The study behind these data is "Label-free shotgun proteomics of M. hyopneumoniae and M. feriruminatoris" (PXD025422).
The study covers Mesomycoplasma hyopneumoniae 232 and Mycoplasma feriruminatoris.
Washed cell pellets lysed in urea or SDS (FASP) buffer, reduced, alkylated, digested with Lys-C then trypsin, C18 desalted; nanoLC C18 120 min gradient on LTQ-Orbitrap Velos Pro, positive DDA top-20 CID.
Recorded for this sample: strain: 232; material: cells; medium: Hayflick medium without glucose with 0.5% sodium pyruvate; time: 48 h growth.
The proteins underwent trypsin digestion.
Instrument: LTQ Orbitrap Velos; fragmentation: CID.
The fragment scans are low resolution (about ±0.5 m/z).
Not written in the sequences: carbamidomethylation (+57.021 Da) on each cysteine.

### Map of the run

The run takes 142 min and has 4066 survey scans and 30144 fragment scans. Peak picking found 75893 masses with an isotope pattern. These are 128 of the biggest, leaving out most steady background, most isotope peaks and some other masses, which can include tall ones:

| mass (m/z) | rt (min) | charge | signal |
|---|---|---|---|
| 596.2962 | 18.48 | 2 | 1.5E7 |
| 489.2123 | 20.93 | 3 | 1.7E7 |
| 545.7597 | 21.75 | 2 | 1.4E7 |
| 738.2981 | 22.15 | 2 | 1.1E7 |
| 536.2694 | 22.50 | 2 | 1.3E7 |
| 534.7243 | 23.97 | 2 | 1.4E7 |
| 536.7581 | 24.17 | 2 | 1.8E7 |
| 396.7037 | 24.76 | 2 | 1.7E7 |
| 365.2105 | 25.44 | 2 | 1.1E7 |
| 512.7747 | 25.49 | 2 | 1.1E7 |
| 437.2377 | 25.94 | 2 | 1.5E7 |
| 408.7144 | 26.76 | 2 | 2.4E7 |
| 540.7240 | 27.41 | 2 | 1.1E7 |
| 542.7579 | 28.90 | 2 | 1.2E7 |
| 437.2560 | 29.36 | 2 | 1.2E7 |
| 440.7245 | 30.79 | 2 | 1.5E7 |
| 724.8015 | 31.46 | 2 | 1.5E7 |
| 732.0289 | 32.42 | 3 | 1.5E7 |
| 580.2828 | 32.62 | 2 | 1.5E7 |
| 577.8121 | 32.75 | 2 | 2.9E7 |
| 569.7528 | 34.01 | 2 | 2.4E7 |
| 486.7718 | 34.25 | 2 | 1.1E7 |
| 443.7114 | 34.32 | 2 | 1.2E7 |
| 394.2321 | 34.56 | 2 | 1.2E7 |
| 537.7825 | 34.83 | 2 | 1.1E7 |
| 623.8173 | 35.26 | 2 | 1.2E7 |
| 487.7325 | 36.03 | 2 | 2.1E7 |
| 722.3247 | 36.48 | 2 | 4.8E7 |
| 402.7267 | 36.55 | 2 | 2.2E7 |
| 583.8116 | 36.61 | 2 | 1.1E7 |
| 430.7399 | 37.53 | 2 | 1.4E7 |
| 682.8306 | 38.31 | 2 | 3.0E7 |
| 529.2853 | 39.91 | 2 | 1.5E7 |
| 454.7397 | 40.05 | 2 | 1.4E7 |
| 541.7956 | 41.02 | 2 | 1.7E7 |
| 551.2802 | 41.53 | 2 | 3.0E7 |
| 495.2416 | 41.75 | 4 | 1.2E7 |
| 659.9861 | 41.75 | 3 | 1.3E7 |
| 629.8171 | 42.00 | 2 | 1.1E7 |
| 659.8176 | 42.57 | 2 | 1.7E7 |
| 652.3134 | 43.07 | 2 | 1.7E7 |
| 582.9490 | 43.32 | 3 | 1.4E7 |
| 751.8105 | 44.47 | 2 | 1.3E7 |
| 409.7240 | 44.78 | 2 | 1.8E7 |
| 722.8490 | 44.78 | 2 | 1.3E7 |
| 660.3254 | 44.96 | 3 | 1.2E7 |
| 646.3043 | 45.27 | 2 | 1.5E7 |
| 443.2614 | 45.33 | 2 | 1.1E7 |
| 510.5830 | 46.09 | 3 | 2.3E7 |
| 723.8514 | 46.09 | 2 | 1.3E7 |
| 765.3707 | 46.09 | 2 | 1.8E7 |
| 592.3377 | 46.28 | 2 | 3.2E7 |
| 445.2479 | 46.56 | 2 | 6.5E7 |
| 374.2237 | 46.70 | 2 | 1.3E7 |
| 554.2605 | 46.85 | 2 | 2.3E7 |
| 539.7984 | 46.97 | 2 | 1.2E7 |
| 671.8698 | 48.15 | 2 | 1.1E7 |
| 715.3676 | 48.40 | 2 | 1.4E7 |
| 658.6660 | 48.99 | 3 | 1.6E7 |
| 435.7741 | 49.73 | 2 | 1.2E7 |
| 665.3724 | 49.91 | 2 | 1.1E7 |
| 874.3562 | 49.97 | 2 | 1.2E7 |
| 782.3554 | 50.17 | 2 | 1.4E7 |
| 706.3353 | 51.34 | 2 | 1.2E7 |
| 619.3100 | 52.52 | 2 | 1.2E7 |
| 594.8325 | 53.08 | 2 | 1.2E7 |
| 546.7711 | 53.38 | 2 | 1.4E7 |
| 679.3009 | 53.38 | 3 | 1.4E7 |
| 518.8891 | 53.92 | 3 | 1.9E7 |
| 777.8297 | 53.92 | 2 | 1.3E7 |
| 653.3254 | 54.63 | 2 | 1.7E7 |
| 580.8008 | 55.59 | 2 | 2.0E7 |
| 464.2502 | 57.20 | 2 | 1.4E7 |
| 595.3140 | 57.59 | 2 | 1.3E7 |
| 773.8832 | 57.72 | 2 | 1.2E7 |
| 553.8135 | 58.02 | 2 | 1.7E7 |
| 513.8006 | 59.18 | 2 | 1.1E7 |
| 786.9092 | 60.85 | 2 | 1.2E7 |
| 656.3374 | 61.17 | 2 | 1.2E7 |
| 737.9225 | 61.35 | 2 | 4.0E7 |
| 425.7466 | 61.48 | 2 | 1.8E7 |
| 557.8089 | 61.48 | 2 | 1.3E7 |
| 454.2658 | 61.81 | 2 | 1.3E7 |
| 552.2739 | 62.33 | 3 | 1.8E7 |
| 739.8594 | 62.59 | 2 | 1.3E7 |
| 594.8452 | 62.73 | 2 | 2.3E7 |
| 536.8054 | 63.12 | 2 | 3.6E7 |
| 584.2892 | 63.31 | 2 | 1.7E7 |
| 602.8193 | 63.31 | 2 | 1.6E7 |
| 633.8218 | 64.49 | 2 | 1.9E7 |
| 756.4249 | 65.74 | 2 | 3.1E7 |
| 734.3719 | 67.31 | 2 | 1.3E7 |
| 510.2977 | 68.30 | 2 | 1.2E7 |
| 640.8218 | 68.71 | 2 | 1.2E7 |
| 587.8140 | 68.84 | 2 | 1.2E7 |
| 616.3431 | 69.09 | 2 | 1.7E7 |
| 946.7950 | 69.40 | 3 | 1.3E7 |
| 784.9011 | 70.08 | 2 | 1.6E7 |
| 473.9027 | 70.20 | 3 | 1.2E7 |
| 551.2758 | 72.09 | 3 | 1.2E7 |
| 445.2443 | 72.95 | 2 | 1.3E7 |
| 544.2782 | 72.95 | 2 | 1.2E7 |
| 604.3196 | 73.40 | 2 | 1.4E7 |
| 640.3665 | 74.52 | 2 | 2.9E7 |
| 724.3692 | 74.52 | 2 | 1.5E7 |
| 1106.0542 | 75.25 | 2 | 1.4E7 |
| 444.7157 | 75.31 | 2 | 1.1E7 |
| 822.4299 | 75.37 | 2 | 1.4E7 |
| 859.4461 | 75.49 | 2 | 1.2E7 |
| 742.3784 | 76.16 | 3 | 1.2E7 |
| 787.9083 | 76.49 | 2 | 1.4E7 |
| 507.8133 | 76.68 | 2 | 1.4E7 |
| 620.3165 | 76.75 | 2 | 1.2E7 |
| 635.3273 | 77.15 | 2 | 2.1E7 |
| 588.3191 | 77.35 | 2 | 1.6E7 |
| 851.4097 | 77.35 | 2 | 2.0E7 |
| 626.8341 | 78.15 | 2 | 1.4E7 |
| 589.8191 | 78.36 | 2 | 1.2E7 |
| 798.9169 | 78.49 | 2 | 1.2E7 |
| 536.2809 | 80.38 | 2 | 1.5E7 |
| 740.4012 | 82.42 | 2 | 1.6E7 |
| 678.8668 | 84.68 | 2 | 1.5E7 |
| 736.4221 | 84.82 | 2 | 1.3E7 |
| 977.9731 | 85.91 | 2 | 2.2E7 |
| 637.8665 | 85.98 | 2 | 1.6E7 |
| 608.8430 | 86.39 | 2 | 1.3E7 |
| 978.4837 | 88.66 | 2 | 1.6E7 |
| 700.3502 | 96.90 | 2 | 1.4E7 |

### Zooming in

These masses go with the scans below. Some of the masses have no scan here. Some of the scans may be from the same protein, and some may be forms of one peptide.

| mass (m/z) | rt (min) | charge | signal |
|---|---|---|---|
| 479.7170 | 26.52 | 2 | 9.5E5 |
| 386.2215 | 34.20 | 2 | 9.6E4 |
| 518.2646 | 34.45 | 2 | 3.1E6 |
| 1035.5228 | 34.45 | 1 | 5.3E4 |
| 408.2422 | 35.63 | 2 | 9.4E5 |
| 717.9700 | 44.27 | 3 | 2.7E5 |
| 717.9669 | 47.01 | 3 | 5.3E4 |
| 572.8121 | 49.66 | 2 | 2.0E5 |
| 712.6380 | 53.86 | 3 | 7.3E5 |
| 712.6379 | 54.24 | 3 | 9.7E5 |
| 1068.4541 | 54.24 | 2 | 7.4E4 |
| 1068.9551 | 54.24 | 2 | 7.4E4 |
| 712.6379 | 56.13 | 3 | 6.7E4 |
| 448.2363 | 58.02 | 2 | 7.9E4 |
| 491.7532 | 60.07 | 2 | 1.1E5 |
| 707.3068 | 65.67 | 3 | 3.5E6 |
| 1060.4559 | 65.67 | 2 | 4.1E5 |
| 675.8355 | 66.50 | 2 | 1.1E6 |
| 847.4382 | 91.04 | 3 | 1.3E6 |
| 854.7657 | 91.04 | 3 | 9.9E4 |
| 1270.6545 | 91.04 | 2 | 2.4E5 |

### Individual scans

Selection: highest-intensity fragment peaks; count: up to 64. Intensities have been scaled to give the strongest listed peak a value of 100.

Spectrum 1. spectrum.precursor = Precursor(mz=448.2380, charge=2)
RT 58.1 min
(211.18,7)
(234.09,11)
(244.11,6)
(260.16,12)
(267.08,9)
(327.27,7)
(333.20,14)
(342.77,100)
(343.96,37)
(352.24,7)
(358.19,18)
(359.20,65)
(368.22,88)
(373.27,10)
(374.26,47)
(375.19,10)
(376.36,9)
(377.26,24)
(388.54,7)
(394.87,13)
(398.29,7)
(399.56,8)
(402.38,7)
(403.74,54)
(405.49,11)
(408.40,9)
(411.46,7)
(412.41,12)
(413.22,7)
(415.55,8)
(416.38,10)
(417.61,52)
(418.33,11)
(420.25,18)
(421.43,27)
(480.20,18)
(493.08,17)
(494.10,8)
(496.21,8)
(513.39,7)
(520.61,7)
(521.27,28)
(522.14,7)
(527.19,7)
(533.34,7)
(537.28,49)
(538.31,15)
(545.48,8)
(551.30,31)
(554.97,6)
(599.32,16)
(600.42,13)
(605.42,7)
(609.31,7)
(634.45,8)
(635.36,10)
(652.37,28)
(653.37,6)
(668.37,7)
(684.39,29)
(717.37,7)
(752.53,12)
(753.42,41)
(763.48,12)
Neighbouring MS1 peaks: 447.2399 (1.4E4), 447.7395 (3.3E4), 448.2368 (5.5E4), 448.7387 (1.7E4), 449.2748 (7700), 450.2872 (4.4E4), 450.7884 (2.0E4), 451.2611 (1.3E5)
Putative IDs:
- AATTAFWK	confident, 99%
Protein: Elongation factor G (fusA, Q601W8, Mesomycoplasma hyopneumoniae)
What each peak is:
(211.18,7) ?
(234.09,11) ?
(244.11,6) b3
(260.16,12) ?
(267.08,9) ?
(327.27,7) ?
(333.20,14) y2
(342.77,100) ?
(343.96,37) ?
(352.24,7) ?
(358.19,18) ?
(359.20,65) ?
(368.22,88) ?
(373.27,10) ?
(374.26,47) ?
(375.19,10) ?
(376.36,9) ?
(377.26,24) y6++
(388.54,7) ?
(394.87,13) ?
(398.29,7) b5-H2O
(399.56,8) ?
(402.38,7) ?
(403.74,54) ?
(405.49,11) ?
(408.40,9) ?
(411.46,7) ?
(412.41,12) ?
(413.22,7) ?
(415.55,8) ?
(416.38,10) ?
(417.61,52) ?
(418.33,11) ?
(420.25,18) ?
(421.43,27) ?
(480.20,18) y3
(493.08,17) ?
(494.10,8) ?
(496.21,8) ?
(513.39,7) ?
(520.61,7) ?
(521.27,28) ?
(522.14,7) ?
(527.19,7) ?
(533.34,7) ?
(537.28,49) ?
(538.31,15) ?
(545.48,8) ?
(551.30,31) y4
(554.97,6) ?
(599.32,16) ?
(600.42,13) ?
(605.42,7) ?
(609.31,7) ?
(634.45,8) ?
(635.36,10) y5-NH3
(652.37,28) y5
(653.37,6) y5 13C
(668.37,7) ?
(684.39,29) ?
(717.37,7) ?
(752.53,12) ?
(753.42,41) y6
(763.48,12) ?

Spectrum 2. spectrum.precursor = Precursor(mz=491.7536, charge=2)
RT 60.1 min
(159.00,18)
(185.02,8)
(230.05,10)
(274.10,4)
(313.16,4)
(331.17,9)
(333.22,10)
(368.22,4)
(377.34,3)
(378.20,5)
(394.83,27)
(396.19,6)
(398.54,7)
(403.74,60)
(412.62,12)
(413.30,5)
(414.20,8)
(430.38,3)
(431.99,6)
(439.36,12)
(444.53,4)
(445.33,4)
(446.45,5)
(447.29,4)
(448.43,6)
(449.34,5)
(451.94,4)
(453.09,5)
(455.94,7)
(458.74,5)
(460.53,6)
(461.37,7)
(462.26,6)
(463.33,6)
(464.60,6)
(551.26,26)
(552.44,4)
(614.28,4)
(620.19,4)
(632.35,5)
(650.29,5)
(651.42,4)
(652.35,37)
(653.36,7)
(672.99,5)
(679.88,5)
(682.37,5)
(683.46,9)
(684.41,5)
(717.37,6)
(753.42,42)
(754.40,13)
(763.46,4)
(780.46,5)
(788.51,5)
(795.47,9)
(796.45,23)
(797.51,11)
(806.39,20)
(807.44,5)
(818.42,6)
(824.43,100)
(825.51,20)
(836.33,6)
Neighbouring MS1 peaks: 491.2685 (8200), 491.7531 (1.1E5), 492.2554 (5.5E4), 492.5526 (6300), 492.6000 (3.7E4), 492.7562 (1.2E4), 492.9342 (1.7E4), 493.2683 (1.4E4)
Against scan 1, the neutral mass is about 87.03 Da heavier. Shared peaks include scan 1's y2, y4, y5 and y6. Shifted by that mass: scan 1's b3 to 331.17 (b4 here).
Putative IDs:
- SAATTAFWK	confident, 99%
Protein: Elongation factor G (fusA, Q601W8, Mesomycoplasma hyopneumoniae)
What each peak is:
(159.00,18) ?
(185.02,8) ?
(230.05,10) b3
(274.10,4) ?
(313.16,4) b4-H2O
(331.17,9) b4
(333.22,10) y2
(368.22,4) ?
(377.34,3) ?
(378.20,5) ?
(394.83,27) ?
(396.19,6) ?
(398.54,7) ?
(403.74,60) y7-H2O++
(412.62,12) ?
(413.30,5) ?
(414.20,8) b5-H2O
(430.38,3) ?
(431.99,6) ?
(439.36,12) y8-H2O++
(444.53,4) ?
(445.33,4) ?
(446.45,5) ?
(447.29,4) ?
(448.43,6) ?
(449.34,5) ?
(451.94,4) ?
(453.09,5) ?
(455.94,7) ?
(458.74,5) ?
(460.53,6) ?
(461.37,7) ?
(462.26,6) ?
(463.33,6) y3-NH3
(464.60,6) ?
(551.26,26) y4
(552.44,4) y4 13C
(614.28,4) ?
(620.19,4) ?
(632.35,5) b7-H2O
(650.29,5) b7
(651.42,4) ?
(652.35,37) y5
(653.36,7) y5 13C
(672.99,5) ?
(679.88,5) ?
(682.37,5) ?
(683.46,9) ?
(684.41,5) ?
(717.37,6) ?
(753.42,42) y6
(754.40,13) y6 13C
(763.46,4) ?
(780.46,5) ?
(788.51,5) ?
(795.47,9) ?
(796.45,23) ?
(797.51,11) ?
(806.39,20) y7-H2O
(807.44,5) ?
(818.42,6) b8-H2O
(824.43,100) y7
(825.51,20) y7 13C
(836.33,6) b8

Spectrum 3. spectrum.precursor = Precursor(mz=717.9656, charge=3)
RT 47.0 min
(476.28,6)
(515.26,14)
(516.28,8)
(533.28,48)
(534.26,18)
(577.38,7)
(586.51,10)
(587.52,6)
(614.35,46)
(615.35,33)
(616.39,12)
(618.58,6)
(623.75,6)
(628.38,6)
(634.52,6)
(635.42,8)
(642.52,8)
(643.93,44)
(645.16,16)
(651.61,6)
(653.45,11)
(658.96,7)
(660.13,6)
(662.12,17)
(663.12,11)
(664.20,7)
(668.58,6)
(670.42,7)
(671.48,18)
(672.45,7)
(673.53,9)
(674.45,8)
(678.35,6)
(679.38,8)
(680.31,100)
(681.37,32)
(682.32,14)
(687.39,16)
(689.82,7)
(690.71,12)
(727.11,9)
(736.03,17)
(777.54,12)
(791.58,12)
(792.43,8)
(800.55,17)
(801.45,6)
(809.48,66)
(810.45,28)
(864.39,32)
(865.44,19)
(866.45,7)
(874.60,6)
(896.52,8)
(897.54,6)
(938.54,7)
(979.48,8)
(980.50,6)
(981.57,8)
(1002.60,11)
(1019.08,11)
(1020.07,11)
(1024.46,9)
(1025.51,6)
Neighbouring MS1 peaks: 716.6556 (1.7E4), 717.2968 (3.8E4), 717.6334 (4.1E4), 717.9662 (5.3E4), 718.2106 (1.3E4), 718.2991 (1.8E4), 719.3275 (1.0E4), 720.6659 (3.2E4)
Putative IDs:
- IGETHDGVSQM[+15.9949]DWM[+15.9949]EQEK	probable, 90%
Protein: Elongation factor G (fusA, Q601W8, Mesomycoplasma hyopneumoniae)
What each peak is:
(476.28,6) ?
(515.26,14) y4-H2O
(516.28,8) ?
(533.28,48) y4
(534.26,18) y4 13C
(577.38,7) ?
(586.51,10) b11++
(587.52,6) ?
(614.35,46) ?
(615.35,33) ?
(616.39,12) ?
(618.58,6) ?
(623.75,6) ?
(628.38,6) ?
(634.52,6) ?
(635.42,8) ?
(642.52,8) ?
(643.93,44) b12++
(645.16,16) ?
(651.61,6) ?
(653.45,11) b6
(658.96,7) ?
(660.13,6) ?
(662.12,17) ?
(663.12,11) ?
(664.20,7) ?
(668.58,6) ?
(670.42,7) ?
(671.48,18) ?
(672.45,7) ?
(673.53,9) ?
(674.45,8) ?
(678.35,6) ?
(679.38,8) ?
(680.31,100) y5
(681.37,32) y5 13C
(682.32,14) ?
(687.39,16) ?
(689.82,7) ?
(690.71,12) ?
(727.11,9) ?
(736.03,17) ?
(777.54,12) ?
(791.58,12) ?
(792.43,8) ?
(800.55,17) ?
(801.45,6) ?
(809.48,66) b8
(810.45,28) ?
(864.39,32) ?
(865.44,19) ?
(866.45,7) ?
(874.60,6) ?
(896.52,8) b9
(897.54,6) ?
(938.54,7) ?
(979.48,8) ?
(980.50,6) ?
(981.57,8) y7
(1002.60,11) ?
(1019.08,11) ?
(1020.07,11) y17++
(1024.46,9) b10
(1025.51,6) b10 13C

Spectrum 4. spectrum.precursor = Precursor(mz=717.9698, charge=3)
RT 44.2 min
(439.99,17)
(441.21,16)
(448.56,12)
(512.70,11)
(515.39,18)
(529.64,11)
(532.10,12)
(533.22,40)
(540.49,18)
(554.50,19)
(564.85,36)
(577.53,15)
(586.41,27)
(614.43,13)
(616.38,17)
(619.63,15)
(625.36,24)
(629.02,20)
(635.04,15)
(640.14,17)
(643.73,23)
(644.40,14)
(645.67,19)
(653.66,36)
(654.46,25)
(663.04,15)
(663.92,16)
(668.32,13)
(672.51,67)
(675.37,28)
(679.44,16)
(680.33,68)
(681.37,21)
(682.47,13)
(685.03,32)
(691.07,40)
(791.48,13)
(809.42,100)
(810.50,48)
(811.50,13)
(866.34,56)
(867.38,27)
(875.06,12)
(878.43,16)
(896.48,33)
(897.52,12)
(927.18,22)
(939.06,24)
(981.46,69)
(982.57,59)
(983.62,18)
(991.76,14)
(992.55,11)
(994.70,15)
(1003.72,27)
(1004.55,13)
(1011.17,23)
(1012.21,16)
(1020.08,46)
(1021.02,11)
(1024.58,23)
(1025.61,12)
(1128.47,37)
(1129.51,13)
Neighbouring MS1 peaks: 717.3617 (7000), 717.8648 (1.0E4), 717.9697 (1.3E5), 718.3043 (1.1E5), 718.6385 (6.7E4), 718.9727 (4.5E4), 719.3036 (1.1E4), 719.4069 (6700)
Same precursor as scan 3, but 3 min earlier. Shared peaks include scan 3's b9, b10, b11++, b12++, y4, y5, y7 and y17++.
Putative IDs:
- IGETHDGVSQM[+15.9949]DWM[+15.9949]EQEK	confident, 99%
Protein: Elongation factor G (fusA, Q601W8, Mesomycoplasma hyopneumoniae)
What each peak is:
(439.99,17) ?
(441.21,16) ?
(448.56,12) ?
(512.70,11) b10++
(515.39,18) ?
(529.64,11) ?
(532.10,12) ?
(533.22,40) y4
(540.49,18) ?
(554.50,19) ?
(564.85,36) y8++
(577.53,15) ?
(586.41,27) b11++
(614.43,13) ?
(616.38,17) ?
(619.63,15) ?
(625.36,24) a6
(629.02,20) y9++
(635.04,15) ?
(640.14,17) ?
(643.73,23) b12++
(644.40,14) ?
(645.67,19) ?
(653.66,36) ?
(654.46,25) ?
(663.04,15) ?
(663.92,16) ?
(668.32,13) ?
(672.51,67) y10++
(675.37,28) ?
(679.44,16) ?
(680.33,68) y5
(681.37,21) y5 13C
(682.47,13) ?
(685.03,32) ?
(691.07,40) ?
(791.48,13) ?
(809.42,100) b8
(810.50,48) ?
(811.50,13) ?
(866.34,56) y6
(867.38,27) y6 13C
(875.06,12) b15++
(878.43,16) b9-H2O
(896.48,33) b9
(897.52,12) b9 13C
(927.18,22) y15++
(939.06,24) b16++
(981.46,69) y7
(982.57,59) ?
(983.62,18) ?
(991.76,14) ?
(992.55,11) ?
(994.70,15) ?
(1003.72,27) b17++
(1004.55,13) ?
(1011.17,23) ?
(1012.21,16) ?
(1020.08,46) y17++
(1021.02,11) ?
(1024.58,23) b10
(1025.61,12) b10 13C
(1128.47,37) y8
(1129.51,13) y8 13C

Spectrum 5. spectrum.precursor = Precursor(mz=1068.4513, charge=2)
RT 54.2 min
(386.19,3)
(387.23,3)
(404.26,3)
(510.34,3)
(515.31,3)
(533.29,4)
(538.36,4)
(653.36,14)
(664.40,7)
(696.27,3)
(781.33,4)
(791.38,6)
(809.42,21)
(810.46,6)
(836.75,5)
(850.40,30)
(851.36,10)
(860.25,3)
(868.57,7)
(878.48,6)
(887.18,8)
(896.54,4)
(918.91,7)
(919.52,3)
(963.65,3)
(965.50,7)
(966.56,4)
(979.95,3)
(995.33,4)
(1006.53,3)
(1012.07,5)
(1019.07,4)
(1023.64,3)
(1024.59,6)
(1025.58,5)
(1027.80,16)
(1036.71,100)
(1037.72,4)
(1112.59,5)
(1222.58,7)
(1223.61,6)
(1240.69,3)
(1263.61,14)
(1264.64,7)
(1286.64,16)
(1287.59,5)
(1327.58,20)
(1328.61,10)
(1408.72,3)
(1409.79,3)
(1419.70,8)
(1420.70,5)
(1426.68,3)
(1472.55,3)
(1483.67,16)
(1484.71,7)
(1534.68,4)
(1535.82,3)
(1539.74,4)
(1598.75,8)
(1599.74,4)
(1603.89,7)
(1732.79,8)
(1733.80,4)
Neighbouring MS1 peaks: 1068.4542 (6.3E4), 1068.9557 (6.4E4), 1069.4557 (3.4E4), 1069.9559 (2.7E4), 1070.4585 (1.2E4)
Against scan 3, this peptide measures about 15.99 Da lighter. Shared peaks include scan 3's b6, b8, b9, b10 and y4. Shifted by that mass, divided by the ion's charge: scan 3's y5 to 664.40, y7 to 965.50, y17++ to 1012.07.
Putative IDs:
- IGETHDGVSQM[+15.9949]DWMEQEK	confident, 99%
Protein: Elongation factor G (fusA, Q601W8, Mesomycoplasma hyopneumoniae)
What each peak is:
(386.19,3) ?
(387.23,3) ?
(404.26,3) y3
(510.34,3) a5
(515.31,3) y4-H2O
(533.29,4) y4
(538.36,4) b5
(653.36,14) b6
(664.40,7) y5
(696.27,3) ?
(781.33,4) ?
(791.38,6) ?
(809.42,21) b8
(810.46,6) b8 13C
(836.75,5) ?
(850.40,30) y6
(851.36,10) y6 13C
(860.25,3) ?
(868.57,7) ?
(878.48,6) b9-H2O
(887.18,8) ?
(896.54,4) b9
(918.91,7) ?
(919.52,3) ?
(963.65,3) ?
(965.50,7) y7
(966.56,4) y7 13C
(979.95,3) ?
(995.33,4) ?
(1006.53,3) b10-H2O
(1012.07,5) y17++
(1019.07,4) ?
(1023.64,3) ?
(1024.59,6) b10
(1025.58,5) b10 13C
(1027.80,16) ?
(1036.71,100) ?
(1037.72,4) ?
(1112.59,5) y8
(1222.58,7) y9-H2O
(1223.61,6) ?
(1240.69,3) y9
(1263.61,14) ?
(1264.64,7) ?
(1286.64,16) b12
(1287.59,5) b12 13C
(1327.58,20) y10
(1328.61,10) y10 13C
(1408.72,3) y11-H2O
(1409.79,3) ?
(1419.70,8) ?
(1420.70,5) ?
(1426.68,3) y11
(1472.55,3) ?
(1483.67,16) y12
(1484.71,7) y12 13C
(1534.68,4) ?
(1535.82,3) ?
(1539.74,4) ?
(1598.75,8) y13
(1599.74,4) y13 13C
(1603.89,7) ?
(1732.79,8) b15
(1733.80,4) b15 13C

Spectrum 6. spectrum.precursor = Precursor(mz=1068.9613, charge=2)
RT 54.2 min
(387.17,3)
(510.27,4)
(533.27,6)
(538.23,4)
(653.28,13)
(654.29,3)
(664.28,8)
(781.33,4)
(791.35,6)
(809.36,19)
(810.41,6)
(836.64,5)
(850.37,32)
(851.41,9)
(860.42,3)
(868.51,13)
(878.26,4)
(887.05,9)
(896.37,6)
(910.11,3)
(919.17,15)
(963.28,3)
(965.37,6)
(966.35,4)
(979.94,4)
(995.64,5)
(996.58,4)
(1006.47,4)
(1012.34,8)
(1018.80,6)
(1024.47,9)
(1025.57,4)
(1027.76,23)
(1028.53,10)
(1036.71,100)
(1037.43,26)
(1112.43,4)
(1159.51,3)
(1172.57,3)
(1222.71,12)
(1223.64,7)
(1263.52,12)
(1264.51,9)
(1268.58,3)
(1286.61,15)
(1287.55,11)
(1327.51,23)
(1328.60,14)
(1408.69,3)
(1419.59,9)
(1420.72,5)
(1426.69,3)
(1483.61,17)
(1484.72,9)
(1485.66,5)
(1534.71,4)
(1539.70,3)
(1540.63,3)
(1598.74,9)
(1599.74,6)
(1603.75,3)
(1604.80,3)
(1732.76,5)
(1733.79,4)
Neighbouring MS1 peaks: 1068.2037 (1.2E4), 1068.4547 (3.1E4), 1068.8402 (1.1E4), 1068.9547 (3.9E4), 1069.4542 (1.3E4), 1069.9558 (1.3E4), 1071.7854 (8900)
Putative IDs:
- IGETHDGVSQM[+15.9949]DWMEQEK selected as M+1	confident, 99%
Protein: Elongation factor G (fusA, Q601W8, Mesomycoplasma hyopneumoniae)
What each peak is:
(387.17,3) y3-NH3
(510.27,4) a5
(533.27,6) y4
(538.23,4) b5
(653.28,13) b6
(654.29,3) b6 13C
(664.28,8) y5
(781.33,4) a8
(791.35,6) b8-H2O
(809.36,19) b8
(810.41,6) b8 13C
(836.64,5) ?
(850.37,32) y6
(851.41,9) y6 13C
(860.42,3) ?
(868.51,13) y14++
(878.26,4) ?
(887.05,9) ?
(896.37,6) b9
(910.11,3) ?
(919.17,15) y15++
(963.28,3) ?
(965.37,6) y7
(966.35,4) y7 13C
(979.94,4) ?
(995.64,5) ?
(996.58,4) ?
(1006.47,4) b10-H2O
(1012.34,8) y17++
(1018.80,6) ?
(1024.47,9) b10
(1025.57,4) b10 13C
(1027.76,23) ?
(1028.53,10) ?
(1036.71,100) ?
(1037.43,26) ?
(1112.43,4) y8
(1159.51,3) ?
(1172.57,3) ?
(1222.71,12) ?
(1223.64,7) ?
(1263.52,12) ?
(1264.51,9) ?
(1268.58,3) b12-H2O
(1286.61,15) b12
(1287.55,11) b12 13C
(1327.51,23) y10
(1328.60,14) y10 13C
(1408.69,3) y11-H2O
(1419.59,9) ?
(1420.72,5) ?
(1426.69,3) y11
(1483.61,17) y12
(1484.72,9) y12 13C
(1485.66,5) ?
(1534.71,4) ?
(1539.70,3) ?
(1540.63,3) ?
(1598.74,9) y13
(1599.74,6) y13 13C
(1603.75,3) b14
(1604.80,3) b14 13C
(1732.76,5) b15
(1733.79,4) b15 13C

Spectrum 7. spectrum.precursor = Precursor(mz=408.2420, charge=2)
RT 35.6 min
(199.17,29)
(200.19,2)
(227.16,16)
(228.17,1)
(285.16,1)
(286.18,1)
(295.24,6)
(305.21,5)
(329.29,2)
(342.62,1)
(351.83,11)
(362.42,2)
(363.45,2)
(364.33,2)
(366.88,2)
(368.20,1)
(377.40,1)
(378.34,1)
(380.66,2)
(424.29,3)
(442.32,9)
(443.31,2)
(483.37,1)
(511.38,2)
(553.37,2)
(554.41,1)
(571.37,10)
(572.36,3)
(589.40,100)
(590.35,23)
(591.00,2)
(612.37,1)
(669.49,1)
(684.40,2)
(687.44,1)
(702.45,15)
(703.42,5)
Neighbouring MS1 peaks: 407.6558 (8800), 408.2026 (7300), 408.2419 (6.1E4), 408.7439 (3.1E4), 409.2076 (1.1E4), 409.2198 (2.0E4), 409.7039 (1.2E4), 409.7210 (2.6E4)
Putative IDs:
- ILFHTGK	confident, 99%
Protein: Elongation factor G (fusA, Q601W8, Mesomycoplasma hyopneumoniae)
What each peak is:
(199.17,29) a2
(200.19,2) ?
(227.16,16) b2
(228.17,1) ?
(285.16,1) ?
(286.18,1) ?
(295.24,6) y5++
(305.21,5) y3
(329.29,2) ?
(342.62,1) ?
(351.83,11) y6++
(362.42,2) ?
(363.45,2) ?
(364.33,2) ?
(366.88,2) ?
(368.20,1) ?
(377.40,1) ?
(378.34,1) ?
(380.66,2) ?
(424.29,3) y4-H2O
(442.32,9) y4
(443.31,2) y4 13C
(483.37,1) ?
(511.38,2) b4
(553.37,2) ?
(554.41,1) ?
(571.37,10) y5-H2O
(572.36,3) ?
(589.40,100) y5
(590.35,23) y5 13C
(591.00,2) ?
(612.37,1) ?
(669.49,1) ?
(684.40,2) ?
(687.44,1) ?
(702.45,15) y6
(703.42,5) y6 13C

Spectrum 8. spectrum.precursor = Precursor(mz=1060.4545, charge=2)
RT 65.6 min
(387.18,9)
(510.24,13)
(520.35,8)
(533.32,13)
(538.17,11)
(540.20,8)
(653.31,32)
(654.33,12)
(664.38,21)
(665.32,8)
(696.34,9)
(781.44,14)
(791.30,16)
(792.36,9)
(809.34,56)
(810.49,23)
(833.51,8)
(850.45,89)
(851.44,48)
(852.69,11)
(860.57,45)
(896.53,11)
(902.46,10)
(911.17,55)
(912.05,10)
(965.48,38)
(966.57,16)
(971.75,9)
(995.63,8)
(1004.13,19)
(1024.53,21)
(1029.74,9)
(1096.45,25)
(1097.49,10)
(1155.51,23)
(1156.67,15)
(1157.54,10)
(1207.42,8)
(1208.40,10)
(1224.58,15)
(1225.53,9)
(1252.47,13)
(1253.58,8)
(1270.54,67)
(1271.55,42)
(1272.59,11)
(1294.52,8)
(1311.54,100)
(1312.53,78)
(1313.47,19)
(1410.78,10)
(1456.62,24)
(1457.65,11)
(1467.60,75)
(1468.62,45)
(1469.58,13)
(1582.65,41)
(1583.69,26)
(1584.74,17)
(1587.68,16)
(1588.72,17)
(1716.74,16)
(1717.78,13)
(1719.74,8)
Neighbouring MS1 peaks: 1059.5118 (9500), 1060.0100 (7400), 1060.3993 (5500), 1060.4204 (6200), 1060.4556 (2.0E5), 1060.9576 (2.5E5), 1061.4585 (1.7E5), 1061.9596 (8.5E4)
Against scan 5, this peptide measures about 15.99 Da lighter. Recurring here: scan 5's b6, b8, b9, b10, y4, y5, y6 and y7. Moved by the same mass: scan 5's b12 to 1270.54, b15 to 1716.74, y8 to 1096.45, y9 to 1224.58, y10 to 1311.54.
Putative IDs:
- IGETHDGVSQMDWMEQEK	confident, 99%
Protein: Elongation factor G (fusA, Q601W8, Mesomycoplasma hyopneumoniae)
What each peak is:
(387.18,9) y3-NH3
(510.24,13) a5
(520.35,8) b5-H2O
(533.32,13) y4
(538.17,11) b5
(540.20,8) ?
(653.31,32) b6
(654.33,12) b6 13C
(664.38,21) y5
(665.32,8) y5 13C
(696.34,9) ?
(781.44,14) a8
(791.30,16) b8-H2O
(792.36,9) b8-H2O 13C
(809.34,56) b8
(810.49,23) b8 13C
(833.51,8) y6-NH3
(850.45,89) y6
(851.44,48) y6 13C
(852.69,11) ?
(860.57,45) y14++
(896.53,11) b9
(902.46,10) ?
(911.17,55) y15++
(912.05,10) ?
(965.48,38) y7
(966.57,16) y7 13C
(971.75,9) ?
(995.63,8) ?
(1004.13,19) y17++
(1024.53,21) b10
(1029.74,9) ?
(1096.45,25) y8
(1097.49,10) y8 13C
(1155.51,23) b11
(1156.67,15) b11 13C
(1157.54,10) ?
(1207.42,8) y9-NH3
(1208.40,10) ?
(1224.58,15) y9
(1225.53,9) y9 13C
(1252.47,13) b12-H2O
(1253.58,8) ?
(1270.54,67) b12
(1271.55,42) b12 13C
(1272.59,11) ?
(1294.52,8) y10-NH3
(1311.54,100) y10
(1312.53,78) y10 13C
(1313.47,19) ?
(1410.78,10) ?
(1456.62,24) b13
(1457.65,11) b13 13C
(1467.60,75) y12
(1468.62,45) y12 13C
(1469.58,13) ?
(1582.65,41) y13
(1583.69,26) y13 13C
(1584.74,17) ?
(1587.68,16) b14
(1588.72,17) b14 13C
(1716.74,16) b15
(1717.78,13) b15 13C
(1719.74,8) y14

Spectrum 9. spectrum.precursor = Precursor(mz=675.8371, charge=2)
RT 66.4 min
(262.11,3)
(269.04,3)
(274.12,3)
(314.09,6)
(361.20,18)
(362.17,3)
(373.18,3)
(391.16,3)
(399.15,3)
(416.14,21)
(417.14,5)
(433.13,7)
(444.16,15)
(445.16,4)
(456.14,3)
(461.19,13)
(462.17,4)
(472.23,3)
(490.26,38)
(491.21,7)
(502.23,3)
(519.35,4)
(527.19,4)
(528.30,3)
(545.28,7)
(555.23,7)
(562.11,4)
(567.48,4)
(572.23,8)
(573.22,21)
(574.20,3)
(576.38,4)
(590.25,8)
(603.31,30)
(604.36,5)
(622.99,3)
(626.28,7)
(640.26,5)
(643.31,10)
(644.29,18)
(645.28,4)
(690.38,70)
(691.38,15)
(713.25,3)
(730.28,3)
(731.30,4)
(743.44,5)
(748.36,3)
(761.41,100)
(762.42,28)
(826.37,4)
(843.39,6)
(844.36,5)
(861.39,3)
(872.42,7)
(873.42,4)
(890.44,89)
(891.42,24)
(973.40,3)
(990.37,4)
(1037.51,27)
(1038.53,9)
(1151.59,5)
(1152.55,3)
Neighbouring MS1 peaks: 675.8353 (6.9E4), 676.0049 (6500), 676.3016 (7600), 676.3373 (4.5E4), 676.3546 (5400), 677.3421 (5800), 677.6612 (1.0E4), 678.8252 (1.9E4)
Putative IDs:
- AGANFEASIESVR	confident, 99%
Protein: Elongation factor G (fusA, Q601W8, Mesomycoplasma hyopneumoniae)
What each peak is:
(262.11,3) ?
(269.04,3) ?
(274.12,3) y2
(314.09,6) b4
(361.20,18) y3
(362.17,3) y3 13C
(373.18,3) ?
(391.16,3) ?
(399.15,3) ?
(416.14,21) ?
(417.14,5) ?
(433.13,7) a5
(444.16,15) b5-NH3
(445.16,4) b5-NH3 13C
(456.14,3) ?
(461.19,13) b5
(462.17,4) b5 13C
(472.23,3) y4-H2O
(490.26,38) y4
(491.21,7) y4 13C
(502.23,3) ?
(519.35,4) y9++
(527.19,4) ?
(528.30,3) ?
(545.28,7) ?
(555.23,7) ?
(562.11,4) ?
(567.48,4) ?
(572.23,8) b6-H2O
(573.22,21) b6-NH3
(574.20,3) b6-NH3 13C
(576.38,4) ?
(590.25,8) b6
(603.31,30) y5
(604.36,5) y5 13C
(622.99,3) ?
(626.28,7) ?
(640.26,5) y12++
(643.31,10) b7-H2O
(644.29,18) b7-NH3
(645.28,4) b7-NH3 13C
(690.38,70) y6
(691.38,15) y6 13C
(713.25,3) ?
(730.28,3) b8-H2O
(731.30,4) b8-NH3
(743.44,5) y7-H2O
(748.36,3) b8
(761.41,100) y7
(762.42,28) y7 13C
(826.37,4) ?
(843.39,6) b9-H2O
(844.36,5) ?
(861.39,3) b9
(872.42,7) y8-H2O
(873.42,4) ?
(890.44,89) y8
(891.42,24) y8 13C
(973.40,3) b10-NH3
(990.37,4) b10
(1037.51,27) y9
(1038.53,9) y9 13C
(1151.59,5) y10
(1152.55,3) y10 13C

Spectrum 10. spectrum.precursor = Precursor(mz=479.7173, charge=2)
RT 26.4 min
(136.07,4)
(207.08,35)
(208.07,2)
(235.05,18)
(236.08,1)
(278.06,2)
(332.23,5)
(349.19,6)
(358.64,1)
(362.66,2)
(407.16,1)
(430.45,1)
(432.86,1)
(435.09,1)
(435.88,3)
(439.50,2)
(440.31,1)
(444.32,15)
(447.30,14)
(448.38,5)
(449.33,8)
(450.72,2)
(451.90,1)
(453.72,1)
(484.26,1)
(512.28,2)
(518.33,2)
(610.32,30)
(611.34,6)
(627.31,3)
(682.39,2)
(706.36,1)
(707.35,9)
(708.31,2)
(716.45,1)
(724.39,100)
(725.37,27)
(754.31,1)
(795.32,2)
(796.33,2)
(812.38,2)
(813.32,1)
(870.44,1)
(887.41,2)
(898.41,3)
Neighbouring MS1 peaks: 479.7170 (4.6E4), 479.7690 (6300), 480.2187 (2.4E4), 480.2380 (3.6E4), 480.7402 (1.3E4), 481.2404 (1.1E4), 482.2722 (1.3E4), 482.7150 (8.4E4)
Putative IDs:
- AYNYDGQK	confident, 99%
Protein: Elongation factor G (fusA, Q601W8, Mesomycoplasma hyopneumoniae)
What each peak is:
(136.07,4) Imm-Y
(207.08,35) a2
(208.07,2) ?
(235.05,18) b2
(236.08,1) ?
(278.06,2) ?
(332.23,5) ?
(349.19,6) b3
(358.64,1) ?
(362.66,2) y6++
(407.16,1) ?
(430.45,1) ?
(432.86,1) ?
(435.09,1) ?
(435.88,3) ?
(439.50,2) ?
(440.31,1) ?
(444.32,15) y7++
(447.30,14) y4
(448.38,5) y4 13C
(449.33,8) ?
(450.72,2) ?
(451.90,1) ?
(453.72,1) ?
(484.26,1) ?
(512.28,2) b4
(518.33,2) ?
(610.32,30) y5
(611.34,6) y5 13C
(627.31,3) b5
(682.39,2) ?
(706.36,1) ?
(707.35,9) y6-NH3
(708.31,2) y6-NH3 13C
(716.45,1) ?
(724.39,100) y6
(725.37,27) y6 13C
(754.31,1) ?
(795.32,2) b7-NH3
(796.33,2) ?
(812.38,2) b7
(813.32,1) ?
(870.44,1) ?
(887.41,2) ?
(898.41,3) ?

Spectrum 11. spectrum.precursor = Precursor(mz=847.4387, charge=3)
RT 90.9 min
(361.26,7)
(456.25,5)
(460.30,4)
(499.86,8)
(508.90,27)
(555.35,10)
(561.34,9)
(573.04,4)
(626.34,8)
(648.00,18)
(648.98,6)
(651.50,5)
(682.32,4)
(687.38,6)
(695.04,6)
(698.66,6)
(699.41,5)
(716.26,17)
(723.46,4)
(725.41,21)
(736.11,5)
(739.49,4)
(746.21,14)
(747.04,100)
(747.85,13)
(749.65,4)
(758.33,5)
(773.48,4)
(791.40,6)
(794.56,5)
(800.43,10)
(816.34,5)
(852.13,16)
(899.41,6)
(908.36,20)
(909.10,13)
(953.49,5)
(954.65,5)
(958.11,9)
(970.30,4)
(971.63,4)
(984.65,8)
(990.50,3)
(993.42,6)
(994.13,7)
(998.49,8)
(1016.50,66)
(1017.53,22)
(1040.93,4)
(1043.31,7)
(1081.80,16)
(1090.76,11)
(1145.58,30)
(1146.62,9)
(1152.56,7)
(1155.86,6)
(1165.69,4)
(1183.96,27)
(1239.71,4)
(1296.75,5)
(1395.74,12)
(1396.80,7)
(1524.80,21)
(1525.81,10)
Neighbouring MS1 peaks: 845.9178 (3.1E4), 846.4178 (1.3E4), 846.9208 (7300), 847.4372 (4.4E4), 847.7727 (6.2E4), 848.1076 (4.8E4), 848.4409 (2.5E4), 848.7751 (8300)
Putative IDs:
- VLDGAVAVLDAQSGVEPQTETVWR	confident, 99%
Protein: Elongation factor G (fusA, Q601W8, Mesomycoplasma hyopneumoniae)
What each peak is:
(361.26,7) y2
(456.25,5) b5
(460.30,4) y3
(499.86,8) ?
(508.90,27) y8++
(555.35,10) b6
(561.34,9) y4
(573.04,4) ?
(626.34,8) b7
(648.00,18) ?
(648.98,6) ?
(651.50,5) y11++
(682.32,4) ?
(687.38,6) ?
(695.04,6) y12++
(698.66,6) ?
(699.41,5) ?
(716.26,17) ?
(723.46,4) ?
(725.41,21) b8
(736.11,5) ?
(739.49,4) ?
(746.21,14) ?
(747.04,100) ?
(747.85,13) ?
(749.65,4) ?
(758.33,5) ?
(773.48,4) y6-H2O
(791.40,6) y6
(794.56,5) y14++
(800.43,10) ?
(816.34,5) ?
(852.13,16) y15++
(899.41,6) y16-H2O++
(908.36,20) y16++
(909.10,13) ?
(953.49,5) b10
(954.65,5) ?
(958.11,9) y17++
(970.30,4) ?
(971.63,4) ?
(984.65,8) y18-H2O++
(990.50,3) b20++
(993.42,6) y18++
(994.13,7) ?
(998.49,8) y8-H2O
(1016.50,66) y8
(1017.53,22) y8 13C
(1040.93,4) b21++
(1043.31,7) y19++
(1081.80,16) b22-H2O++
(1090.76,11) b22++
(1145.58,30) y9
(1146.62,9) y9 13C
(1152.56,7) b12
(1155.86,6) ?
(1165.69,4) ?
(1183.96,27) b23++
(1239.71,4) b13
(1296.75,5) b14
(1395.74,12) b15
(1396.80,7) b15 13C
(1524.80,21) b16
(1525.81,10) b16 13C

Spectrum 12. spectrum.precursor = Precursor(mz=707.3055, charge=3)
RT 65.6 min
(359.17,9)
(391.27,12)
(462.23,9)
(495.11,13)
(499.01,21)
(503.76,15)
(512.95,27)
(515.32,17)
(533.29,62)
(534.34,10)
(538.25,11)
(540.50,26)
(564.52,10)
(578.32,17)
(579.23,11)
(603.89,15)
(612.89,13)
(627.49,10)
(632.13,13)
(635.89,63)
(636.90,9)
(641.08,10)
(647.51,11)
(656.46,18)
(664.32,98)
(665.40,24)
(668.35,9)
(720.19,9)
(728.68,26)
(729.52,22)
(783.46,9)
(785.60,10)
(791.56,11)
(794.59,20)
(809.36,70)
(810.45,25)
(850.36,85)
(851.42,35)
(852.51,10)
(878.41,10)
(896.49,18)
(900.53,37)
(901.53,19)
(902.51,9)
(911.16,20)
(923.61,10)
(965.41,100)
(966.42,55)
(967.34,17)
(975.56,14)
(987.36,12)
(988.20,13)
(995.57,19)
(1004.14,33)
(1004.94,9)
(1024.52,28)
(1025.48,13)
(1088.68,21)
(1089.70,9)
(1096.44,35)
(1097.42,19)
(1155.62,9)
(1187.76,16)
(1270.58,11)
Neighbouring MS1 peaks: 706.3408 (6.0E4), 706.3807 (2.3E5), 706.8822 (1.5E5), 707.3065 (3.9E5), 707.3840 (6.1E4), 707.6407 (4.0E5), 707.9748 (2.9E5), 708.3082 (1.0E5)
Same neutral mass as scan 8, at another charge and at about the same time. Shared peaks include that scan's b12, y4, y5, y6, y7, y8, y15++ and y17++.
Putative IDs:
- IGETHDGVSQMDWMEQEK	confident, 99%
Protein: Elongation factor G (fusA, Q601W8, Mesomycoplasma hyopneumoniae)
What each peak is:
(359.17,9) ?
(391.27,12) ?
(462.23,9) ?
(495.11,13) ?
(499.01,21) ?
(503.76,15) b10-H2O++
(512.95,27) b10++
(515.32,17) ?
(533.29,62) y4
(534.34,10) y4 13C
(538.25,11) b5
(540.50,26) ?
(564.52,10) ?
(578.32,17) b11++
(579.23,11) ?
(603.89,15) ?
(612.89,13) y9++
(627.49,10) ?
(632.13,13) ?
(635.89,63) b12++
(636.90,9) ?
(641.08,10) ?
(647.51,11) ?
(656.46,18) y10++
(664.32,98) y5
(665.40,24) y5 13C
(668.35,9) ?
(720.19,9) ?
(728.68,26) ?
(729.52,22) ?
(783.46,9) ?
(785.60,10) ?
(791.56,11) ?
(794.59,20) b14++
(809.36,70) b8
(810.45,25) b8 13C
(850.36,85) y6
(851.42,35) y6 13C
(852.51,10) ?
(878.41,10) b9-H2O
(896.49,18) b9
(900.53,37) ?
(901.53,19) ?
(902.51,9) ?
(911.16,20) y15++
(923.61,10) ?
(965.41,100) y7
(966.42,55) y7 13C
(967.34,17) ?
(975.56,14) y16++
(987.36,12) b17++
(988.20,13) ?
(995.57,19) ?
(1004.14,33) y17++
(1004.94,9) ?
(1024.52,28) b10
(1025.48,13) b10 13C
(1088.68,21) ?
(1089.70,9) ?
(1096.44,35) y8
(1097.42,19) y8 13C
(1155.62,9) b11
(1187.76,16) ?
(1270.58,11) b12

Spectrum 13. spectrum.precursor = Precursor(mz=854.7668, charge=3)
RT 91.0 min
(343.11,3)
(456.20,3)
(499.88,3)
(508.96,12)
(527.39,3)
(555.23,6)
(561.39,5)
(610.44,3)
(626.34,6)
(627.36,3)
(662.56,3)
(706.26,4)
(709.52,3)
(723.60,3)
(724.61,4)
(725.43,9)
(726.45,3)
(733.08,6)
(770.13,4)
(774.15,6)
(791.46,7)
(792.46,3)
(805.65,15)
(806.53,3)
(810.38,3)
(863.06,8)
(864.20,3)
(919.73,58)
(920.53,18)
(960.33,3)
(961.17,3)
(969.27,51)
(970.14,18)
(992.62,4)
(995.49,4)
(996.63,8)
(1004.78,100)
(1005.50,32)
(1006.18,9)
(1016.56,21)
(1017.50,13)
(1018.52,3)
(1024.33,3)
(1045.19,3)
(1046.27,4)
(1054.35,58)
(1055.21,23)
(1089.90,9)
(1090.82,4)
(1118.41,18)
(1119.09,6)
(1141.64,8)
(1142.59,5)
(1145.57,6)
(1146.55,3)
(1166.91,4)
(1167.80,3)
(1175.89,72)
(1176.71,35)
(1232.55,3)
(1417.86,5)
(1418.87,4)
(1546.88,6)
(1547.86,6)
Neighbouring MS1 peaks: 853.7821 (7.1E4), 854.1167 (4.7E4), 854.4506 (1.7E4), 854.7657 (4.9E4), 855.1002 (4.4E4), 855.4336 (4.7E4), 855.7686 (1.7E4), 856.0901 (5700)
Against scan 11, the neutral mass is about 21.98 Da heavier. The peaks in common include that scan's b5, b6, b7, b8, y4, y6, y8 and y8++. Shifted by that mass, divided by the ion's charge: that scan's b16 to 1546.88, y11++ to 662.56, y14++ to 805.65, y15++ to 863.06, y16++ to 919.73.
Putative IDs:
- VLDGAVAVLDAQSGVEPQTETVWR, carrying a sodium ion in place of a proton (+21.982 Da) at an undetermined site	probable, 90%
Protein: Elongation factor G (fusA, Q601W8, Mesomycoplasma hyopneumoniae)
What each peak is:
(343.11,3) ?
(456.20,3) b5
(499.88,3) ?
(508.96,12) y8++
(527.39,3) a6
(555.23,6) b6
(561.39,5) y4
(610.44,3) ?
(626.34,6) b7
(627.36,3) b7 13C
(662.56,3) y11++
(706.26,4) ?
(709.52,3) ?
(723.60,3) ?
(724.61,4) ?
(725.43,9) b8
(726.45,3) b8 13C
(733.08,6) ?
(770.13,4) y13++
(774.15,6) b16++
(791.46,7) y6
(792.46,3) y6 13C
(805.65,15) y14++
(806.53,3) ?
(810.38,3) ?
(863.06,8) y15++
(864.20,3) ?
(919.73,58) y16++
(920.53,18) ?
(960.33,3) ?
(961.17,3) ?
(969.27,51) y17++
(970.14,18) ?
(992.62,4) b20-H2O++
(995.49,4) y18-H2O++
(996.63,8) a11
(1004.78,100) y18++
(1005.50,32) ?
(1006.18,9) ?
(1016.56,21) y8
(1017.50,13) y8 13C
(1018.52,3) ?
(1024.33,3) ?
(1045.19,3) ?
(1046.27,4) ?
(1054.35,58) y19++
(1055.21,23) ?
(1089.90,9) y20++
(1090.82,4) ?
(1118.41,18) y21++
(1119.09,6) ?
(1141.64,8) ?
(1142.59,5) ?
(1145.57,6) ?
(1146.55,3) ?
(1166.91,4) ?
(1167.80,3) ?
(1175.89,72) y22++
(1176.71,35) ?
(1232.55,3) ?
(1417.86,5) ?
(1418.87,4) ?
(1546.88,6) b16
(1547.86,6) b16 13C

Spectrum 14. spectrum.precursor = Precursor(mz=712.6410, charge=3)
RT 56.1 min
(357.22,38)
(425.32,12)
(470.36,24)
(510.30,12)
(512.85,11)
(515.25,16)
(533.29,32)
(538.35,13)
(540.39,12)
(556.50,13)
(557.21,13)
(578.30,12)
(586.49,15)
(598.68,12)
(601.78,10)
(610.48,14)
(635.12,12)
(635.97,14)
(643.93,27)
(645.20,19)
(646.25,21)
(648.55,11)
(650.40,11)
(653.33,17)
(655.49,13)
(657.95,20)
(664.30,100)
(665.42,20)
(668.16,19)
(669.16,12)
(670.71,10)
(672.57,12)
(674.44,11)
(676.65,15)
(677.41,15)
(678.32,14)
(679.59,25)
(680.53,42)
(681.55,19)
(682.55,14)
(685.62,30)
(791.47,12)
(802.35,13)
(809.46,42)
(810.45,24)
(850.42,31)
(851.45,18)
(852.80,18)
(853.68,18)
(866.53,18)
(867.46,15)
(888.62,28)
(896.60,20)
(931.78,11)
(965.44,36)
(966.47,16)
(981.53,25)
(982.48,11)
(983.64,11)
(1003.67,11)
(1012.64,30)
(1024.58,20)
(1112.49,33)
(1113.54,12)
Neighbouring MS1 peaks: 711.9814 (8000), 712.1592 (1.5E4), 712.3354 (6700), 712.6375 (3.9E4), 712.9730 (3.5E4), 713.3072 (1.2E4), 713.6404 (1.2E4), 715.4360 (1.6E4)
Same neutral mass as scan 5, at another charge, but 2 min later. Recurring here: that scan's b6, b8, b10, y4, y5, y6, y7 and y8.
Putative IDs:
- IGETHDGVSQM[+15.9949]DWMEQEK	likely, 70%
- IGETHDGVSQMDWM[+15.9949]EQEK	unlikely, 25%
Protein: Elongation factor G (fusA, Q601W8, Mesomycoplasma hyopneumoniae)
What each peak is (top candidate):
(357.22,38) ?
(425.32,12) ?
(470.36,24) ?
(510.30,12) a5
(512.85,11) b10++
(515.25,16) y4-H2O
(533.29,32) y4
(538.35,13) b5
(540.39,12) ?
(556.50,13) ?
(557.21,13) ?
(578.30,12) ?
(586.49,15) b11++
(598.68,12) ?
(601.78,10) ?
(610.48,14) ?
(635.12,12) ?
(635.97,14) ?
(643.93,27) b12++
(645.20,19) ?
(646.25,21) ?
(648.55,11) ?
(650.40,11) ?
(653.33,17) b6
(655.49,13) ?
(657.95,20) ?
(664.30,100) y5
(665.42,20) y5 13C
(668.16,19) ?
(669.16,12) ?
(670.71,10) ?
(672.57,12) ?
(674.44,11) ?
(676.65,15) ?
(677.41,15) ?
(678.32,14) ?
(679.59,25) ?
(680.53,42) ?
(681.55,19) ?
(682.55,14) ?
(685.62,30) ?
(791.47,12) ?
(802.35,13) b14++
(809.46,42) b8
(810.45,24) b8 13C
(850.42,31) y6
(851.45,18) y6 13C
(852.80,18) ?
(853.68,18) ?
(866.53,18) ?
(867.46,15) ?
(888.62,28) ?
(896.60,20) ?
(931.78,11) ?
(965.44,36) y7
(966.47,16) y7 13C
(981.53,25) ?
(982.48,11) ?
(983.64,11) y16++
(1003.67,11) ?
(1012.64,30) ?
(1024.58,20) b10
(1112.49,33) y8
(1113.54,12) y8 13C

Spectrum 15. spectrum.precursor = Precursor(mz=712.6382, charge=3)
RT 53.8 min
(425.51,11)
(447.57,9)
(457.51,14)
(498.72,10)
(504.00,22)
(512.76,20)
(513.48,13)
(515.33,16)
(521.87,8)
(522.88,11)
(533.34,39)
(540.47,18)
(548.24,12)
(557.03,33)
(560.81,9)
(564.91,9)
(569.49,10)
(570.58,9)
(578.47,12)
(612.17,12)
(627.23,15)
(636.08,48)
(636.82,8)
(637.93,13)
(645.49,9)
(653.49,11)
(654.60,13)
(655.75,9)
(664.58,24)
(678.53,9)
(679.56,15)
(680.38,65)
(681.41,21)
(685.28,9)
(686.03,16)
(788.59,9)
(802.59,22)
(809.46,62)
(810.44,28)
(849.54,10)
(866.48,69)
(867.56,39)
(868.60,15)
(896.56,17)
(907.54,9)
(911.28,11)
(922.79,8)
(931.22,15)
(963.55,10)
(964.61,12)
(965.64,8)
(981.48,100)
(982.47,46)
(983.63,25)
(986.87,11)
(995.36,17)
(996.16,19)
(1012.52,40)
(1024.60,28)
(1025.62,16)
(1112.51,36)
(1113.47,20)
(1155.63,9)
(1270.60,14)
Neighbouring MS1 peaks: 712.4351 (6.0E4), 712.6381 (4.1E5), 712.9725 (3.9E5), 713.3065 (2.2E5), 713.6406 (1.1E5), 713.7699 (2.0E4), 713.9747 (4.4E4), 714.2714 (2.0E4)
The same neutral mass as scan 5, in a different charge state and at about the same time. A modification may sit on another residue here, which would move the fragments between the two sites. The peaks in common include scan 5's b6, b8, b9, b10, y4 and y8.
Putative IDs:
- IGETHDGVSQMDWM[+15.9949]EQEK	confident, 99%
Protein: Elongation factor G (fusA, Q601W8, Mesomycoplasma hyopneumoniae)
What each peak is:
(425.51,11) ?
(447.57,9) ?
(457.51,14) ?
(498.72,10) ?
(504.00,22) b10-H2O++
(512.76,20) b10++
(513.48,13) ?
(515.33,16) y4-H2O
(521.87,8) ?
(522.88,11) ?
(533.34,39) y4
(540.47,18) ?
(548.24,12) ?
(557.03,33) y8++
(560.81,9) ?
(564.91,9) ?
(569.49,10) b11-H2O++
(570.58,9) ?
(578.47,12) b11++
(612.17,12) ?
(627.23,15) ?
(636.08,48) b12++
(636.82,8) ?
(637.93,13) ?
(645.49,9) ?
(653.49,11) b6
(654.60,13) ?
(655.75,9) ?
(664.58,24) y10++
(678.53,9) ?
(679.56,15) ?
(680.38,65) y5
(681.41,21) y5 13C
(685.28,9) ?
(686.03,16) ?
(788.59,9) ?
(802.59,22) b14++
(809.46,62) b8
(810.44,28) b8 13C
(849.54,10) ?
(866.48,69) y6
(867.56,39) y6 13C
(868.60,15) ?
(896.56,17) b9
(907.54,9) ?
(911.28,11) ?
(922.79,8) ?
(931.22,15) b16++
(963.55,10) ?
(964.61,12) ?
(965.64,8) ?
(981.48,100) y7
(982.47,46) y7 13C
(983.63,25) ?
(986.87,11) ?
(995.36,17) ?
(996.16,19) ?
(1012.52,40) ?
(1024.60,28) b10
(1025.62,16) b10 13C
(1112.51,36) y8
(1113.47,20) y8 13C
(1155.63,9) b11
(1270.60,14) b12

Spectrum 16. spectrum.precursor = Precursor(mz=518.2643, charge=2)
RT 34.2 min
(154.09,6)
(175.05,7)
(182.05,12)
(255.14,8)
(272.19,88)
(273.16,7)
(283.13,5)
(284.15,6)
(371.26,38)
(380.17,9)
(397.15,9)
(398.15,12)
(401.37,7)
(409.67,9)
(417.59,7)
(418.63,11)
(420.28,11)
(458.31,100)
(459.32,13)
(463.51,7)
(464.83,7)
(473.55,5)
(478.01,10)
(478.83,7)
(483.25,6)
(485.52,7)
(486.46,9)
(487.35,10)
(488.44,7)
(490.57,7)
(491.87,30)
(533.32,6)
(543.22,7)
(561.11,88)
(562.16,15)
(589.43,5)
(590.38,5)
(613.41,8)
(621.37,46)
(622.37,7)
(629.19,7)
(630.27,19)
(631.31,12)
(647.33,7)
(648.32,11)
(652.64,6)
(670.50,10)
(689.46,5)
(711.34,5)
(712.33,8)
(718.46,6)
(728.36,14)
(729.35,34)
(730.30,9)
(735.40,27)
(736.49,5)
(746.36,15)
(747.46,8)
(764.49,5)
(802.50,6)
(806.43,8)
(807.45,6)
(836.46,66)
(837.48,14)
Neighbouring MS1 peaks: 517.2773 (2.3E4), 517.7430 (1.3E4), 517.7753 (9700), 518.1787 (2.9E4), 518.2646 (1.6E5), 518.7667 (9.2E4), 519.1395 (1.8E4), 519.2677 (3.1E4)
Putative IDs:
- QATNYSVPR	confident, 99%
Protein: Elongation factor G (fusA, Q601W8, Mesomycoplasma hyopneumoniae)
What each peak is:
(154.09,6) ?
(175.05,7) y1
(182.05,12) b2-H2O
(255.14,8) y2-NH3
(272.19,88) y2
(273.16,7) ?
(283.13,5) b3-H2O
(284.15,6) b3-NH3
(371.26,38) y3
(380.17,9) ?
(397.15,9) b4-H2O
(398.15,12) b4-NH3
(401.37,7) ?
(409.67,9) ?
(417.59,7) ?
(418.63,11) ?
(420.28,11) ?
(458.31,100) y4
(459.32,13) y4 13C
(463.51,7) ?
(464.83,7) ?
(473.55,5) ?
(478.01,10) ?
(478.83,7) ?
(483.25,6) ?
(485.52,7) ?
(486.46,9) ?
(487.35,10) ?
(488.44,7) ?
(490.57,7) ?
(491.87,30) ?
(533.32,6) ?
(543.22,7) ?
(561.11,88) ?
(562.16,15) ?
(589.43,5) ?
(590.38,5) ?
(613.41,8) ?
(621.37,46) y5
(622.37,7) y5 13C
(629.19,7) ?
(630.27,19) ?
(631.31,12) ?
(647.33,7) b6-H2O
(648.32,11) b6-NH3
(652.64,6) ?
(670.50,10) ?
(689.46,5) ?
(711.34,5) ?
(712.33,8) ?
(718.46,6) y6-NH3
(728.36,14) ?
(729.35,34) ?
(730.30,9) ?
(735.40,27) y6
(736.49,5) y6 13C
(746.36,15) b7-H2O
(747.46,8) b7-H2O 13C
(764.49,5) b7
(802.50,6) ?
(806.43,8) ?
(807.45,6) ?
(836.46,66) y7
(837.48,14) y7 13C

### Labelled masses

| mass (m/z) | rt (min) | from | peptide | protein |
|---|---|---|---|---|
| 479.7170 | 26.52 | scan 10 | AYNYDGQK | fusA |
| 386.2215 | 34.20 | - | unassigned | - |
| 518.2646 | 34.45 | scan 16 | QATNYSVPR | fusA |
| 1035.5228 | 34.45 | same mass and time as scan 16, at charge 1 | QATNYSVPR | fusA |
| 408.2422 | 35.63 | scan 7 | ILFHTGK | fusA |
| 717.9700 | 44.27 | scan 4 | IGETHDGVSQM[+15.9949]DWM[+15.9949]EQEK | fusA |
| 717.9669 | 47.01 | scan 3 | IGETHDGVSQM[+15.9949]DWM[+15.9949]EQEK | fusA |
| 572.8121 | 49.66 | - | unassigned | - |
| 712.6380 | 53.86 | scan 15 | IGETHDGVSQMDWM[+15.9949]EQEK | fusA |
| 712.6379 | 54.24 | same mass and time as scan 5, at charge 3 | IGETHDGVSQM[+15.9949]DWMEQEK | fusA |
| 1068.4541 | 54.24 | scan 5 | IGETHDGVSQM[+15.9949]DWMEQEK | fusA |
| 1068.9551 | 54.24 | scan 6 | IGETHDGVSQM[+15.9949]DWMEQEK selected as M+1 | fusA |
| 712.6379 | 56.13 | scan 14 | IGETHDGVSQM[+15.9949]DWMEQEK (site uncertain) | fusA |
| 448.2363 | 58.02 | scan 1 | AATTAFWK | fusA |
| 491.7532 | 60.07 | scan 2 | SAATTAFWK | fusA |
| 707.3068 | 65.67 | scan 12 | IGETHDGVSQMDWMEQEK | fusA |
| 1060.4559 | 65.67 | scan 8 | IGETHDGVSQMDWMEQEK | fusA |
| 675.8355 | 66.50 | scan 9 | AGANFEASIESVR | fusA |
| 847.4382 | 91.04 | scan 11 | VLDGAVAVLDAQSGVEPQTETVWR | fusA |
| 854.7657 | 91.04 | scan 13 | VLDGAVAVLDAQSGVEPQTETVWR, carrying a sodium ion in place of a proton (+21.982 Da) at an undetermined site | fusA |
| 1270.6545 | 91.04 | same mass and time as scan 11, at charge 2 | VLDGAVAVLDAQSGVEPQTETVWR | fusA |

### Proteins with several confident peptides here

- Scans 1, 2, 3, 4, 5, 6, 7, 8, 9, 10, 11, 12, 13, 14, 15 and 16: 8 peptides of Elongation factor G (fusA, Q601W8, Mesomycoplasma hyopneumoniae). These scans cover residues 30-36, 40-57, 65-73, 98-130, 140-152 and 183-190 of its 694 residues.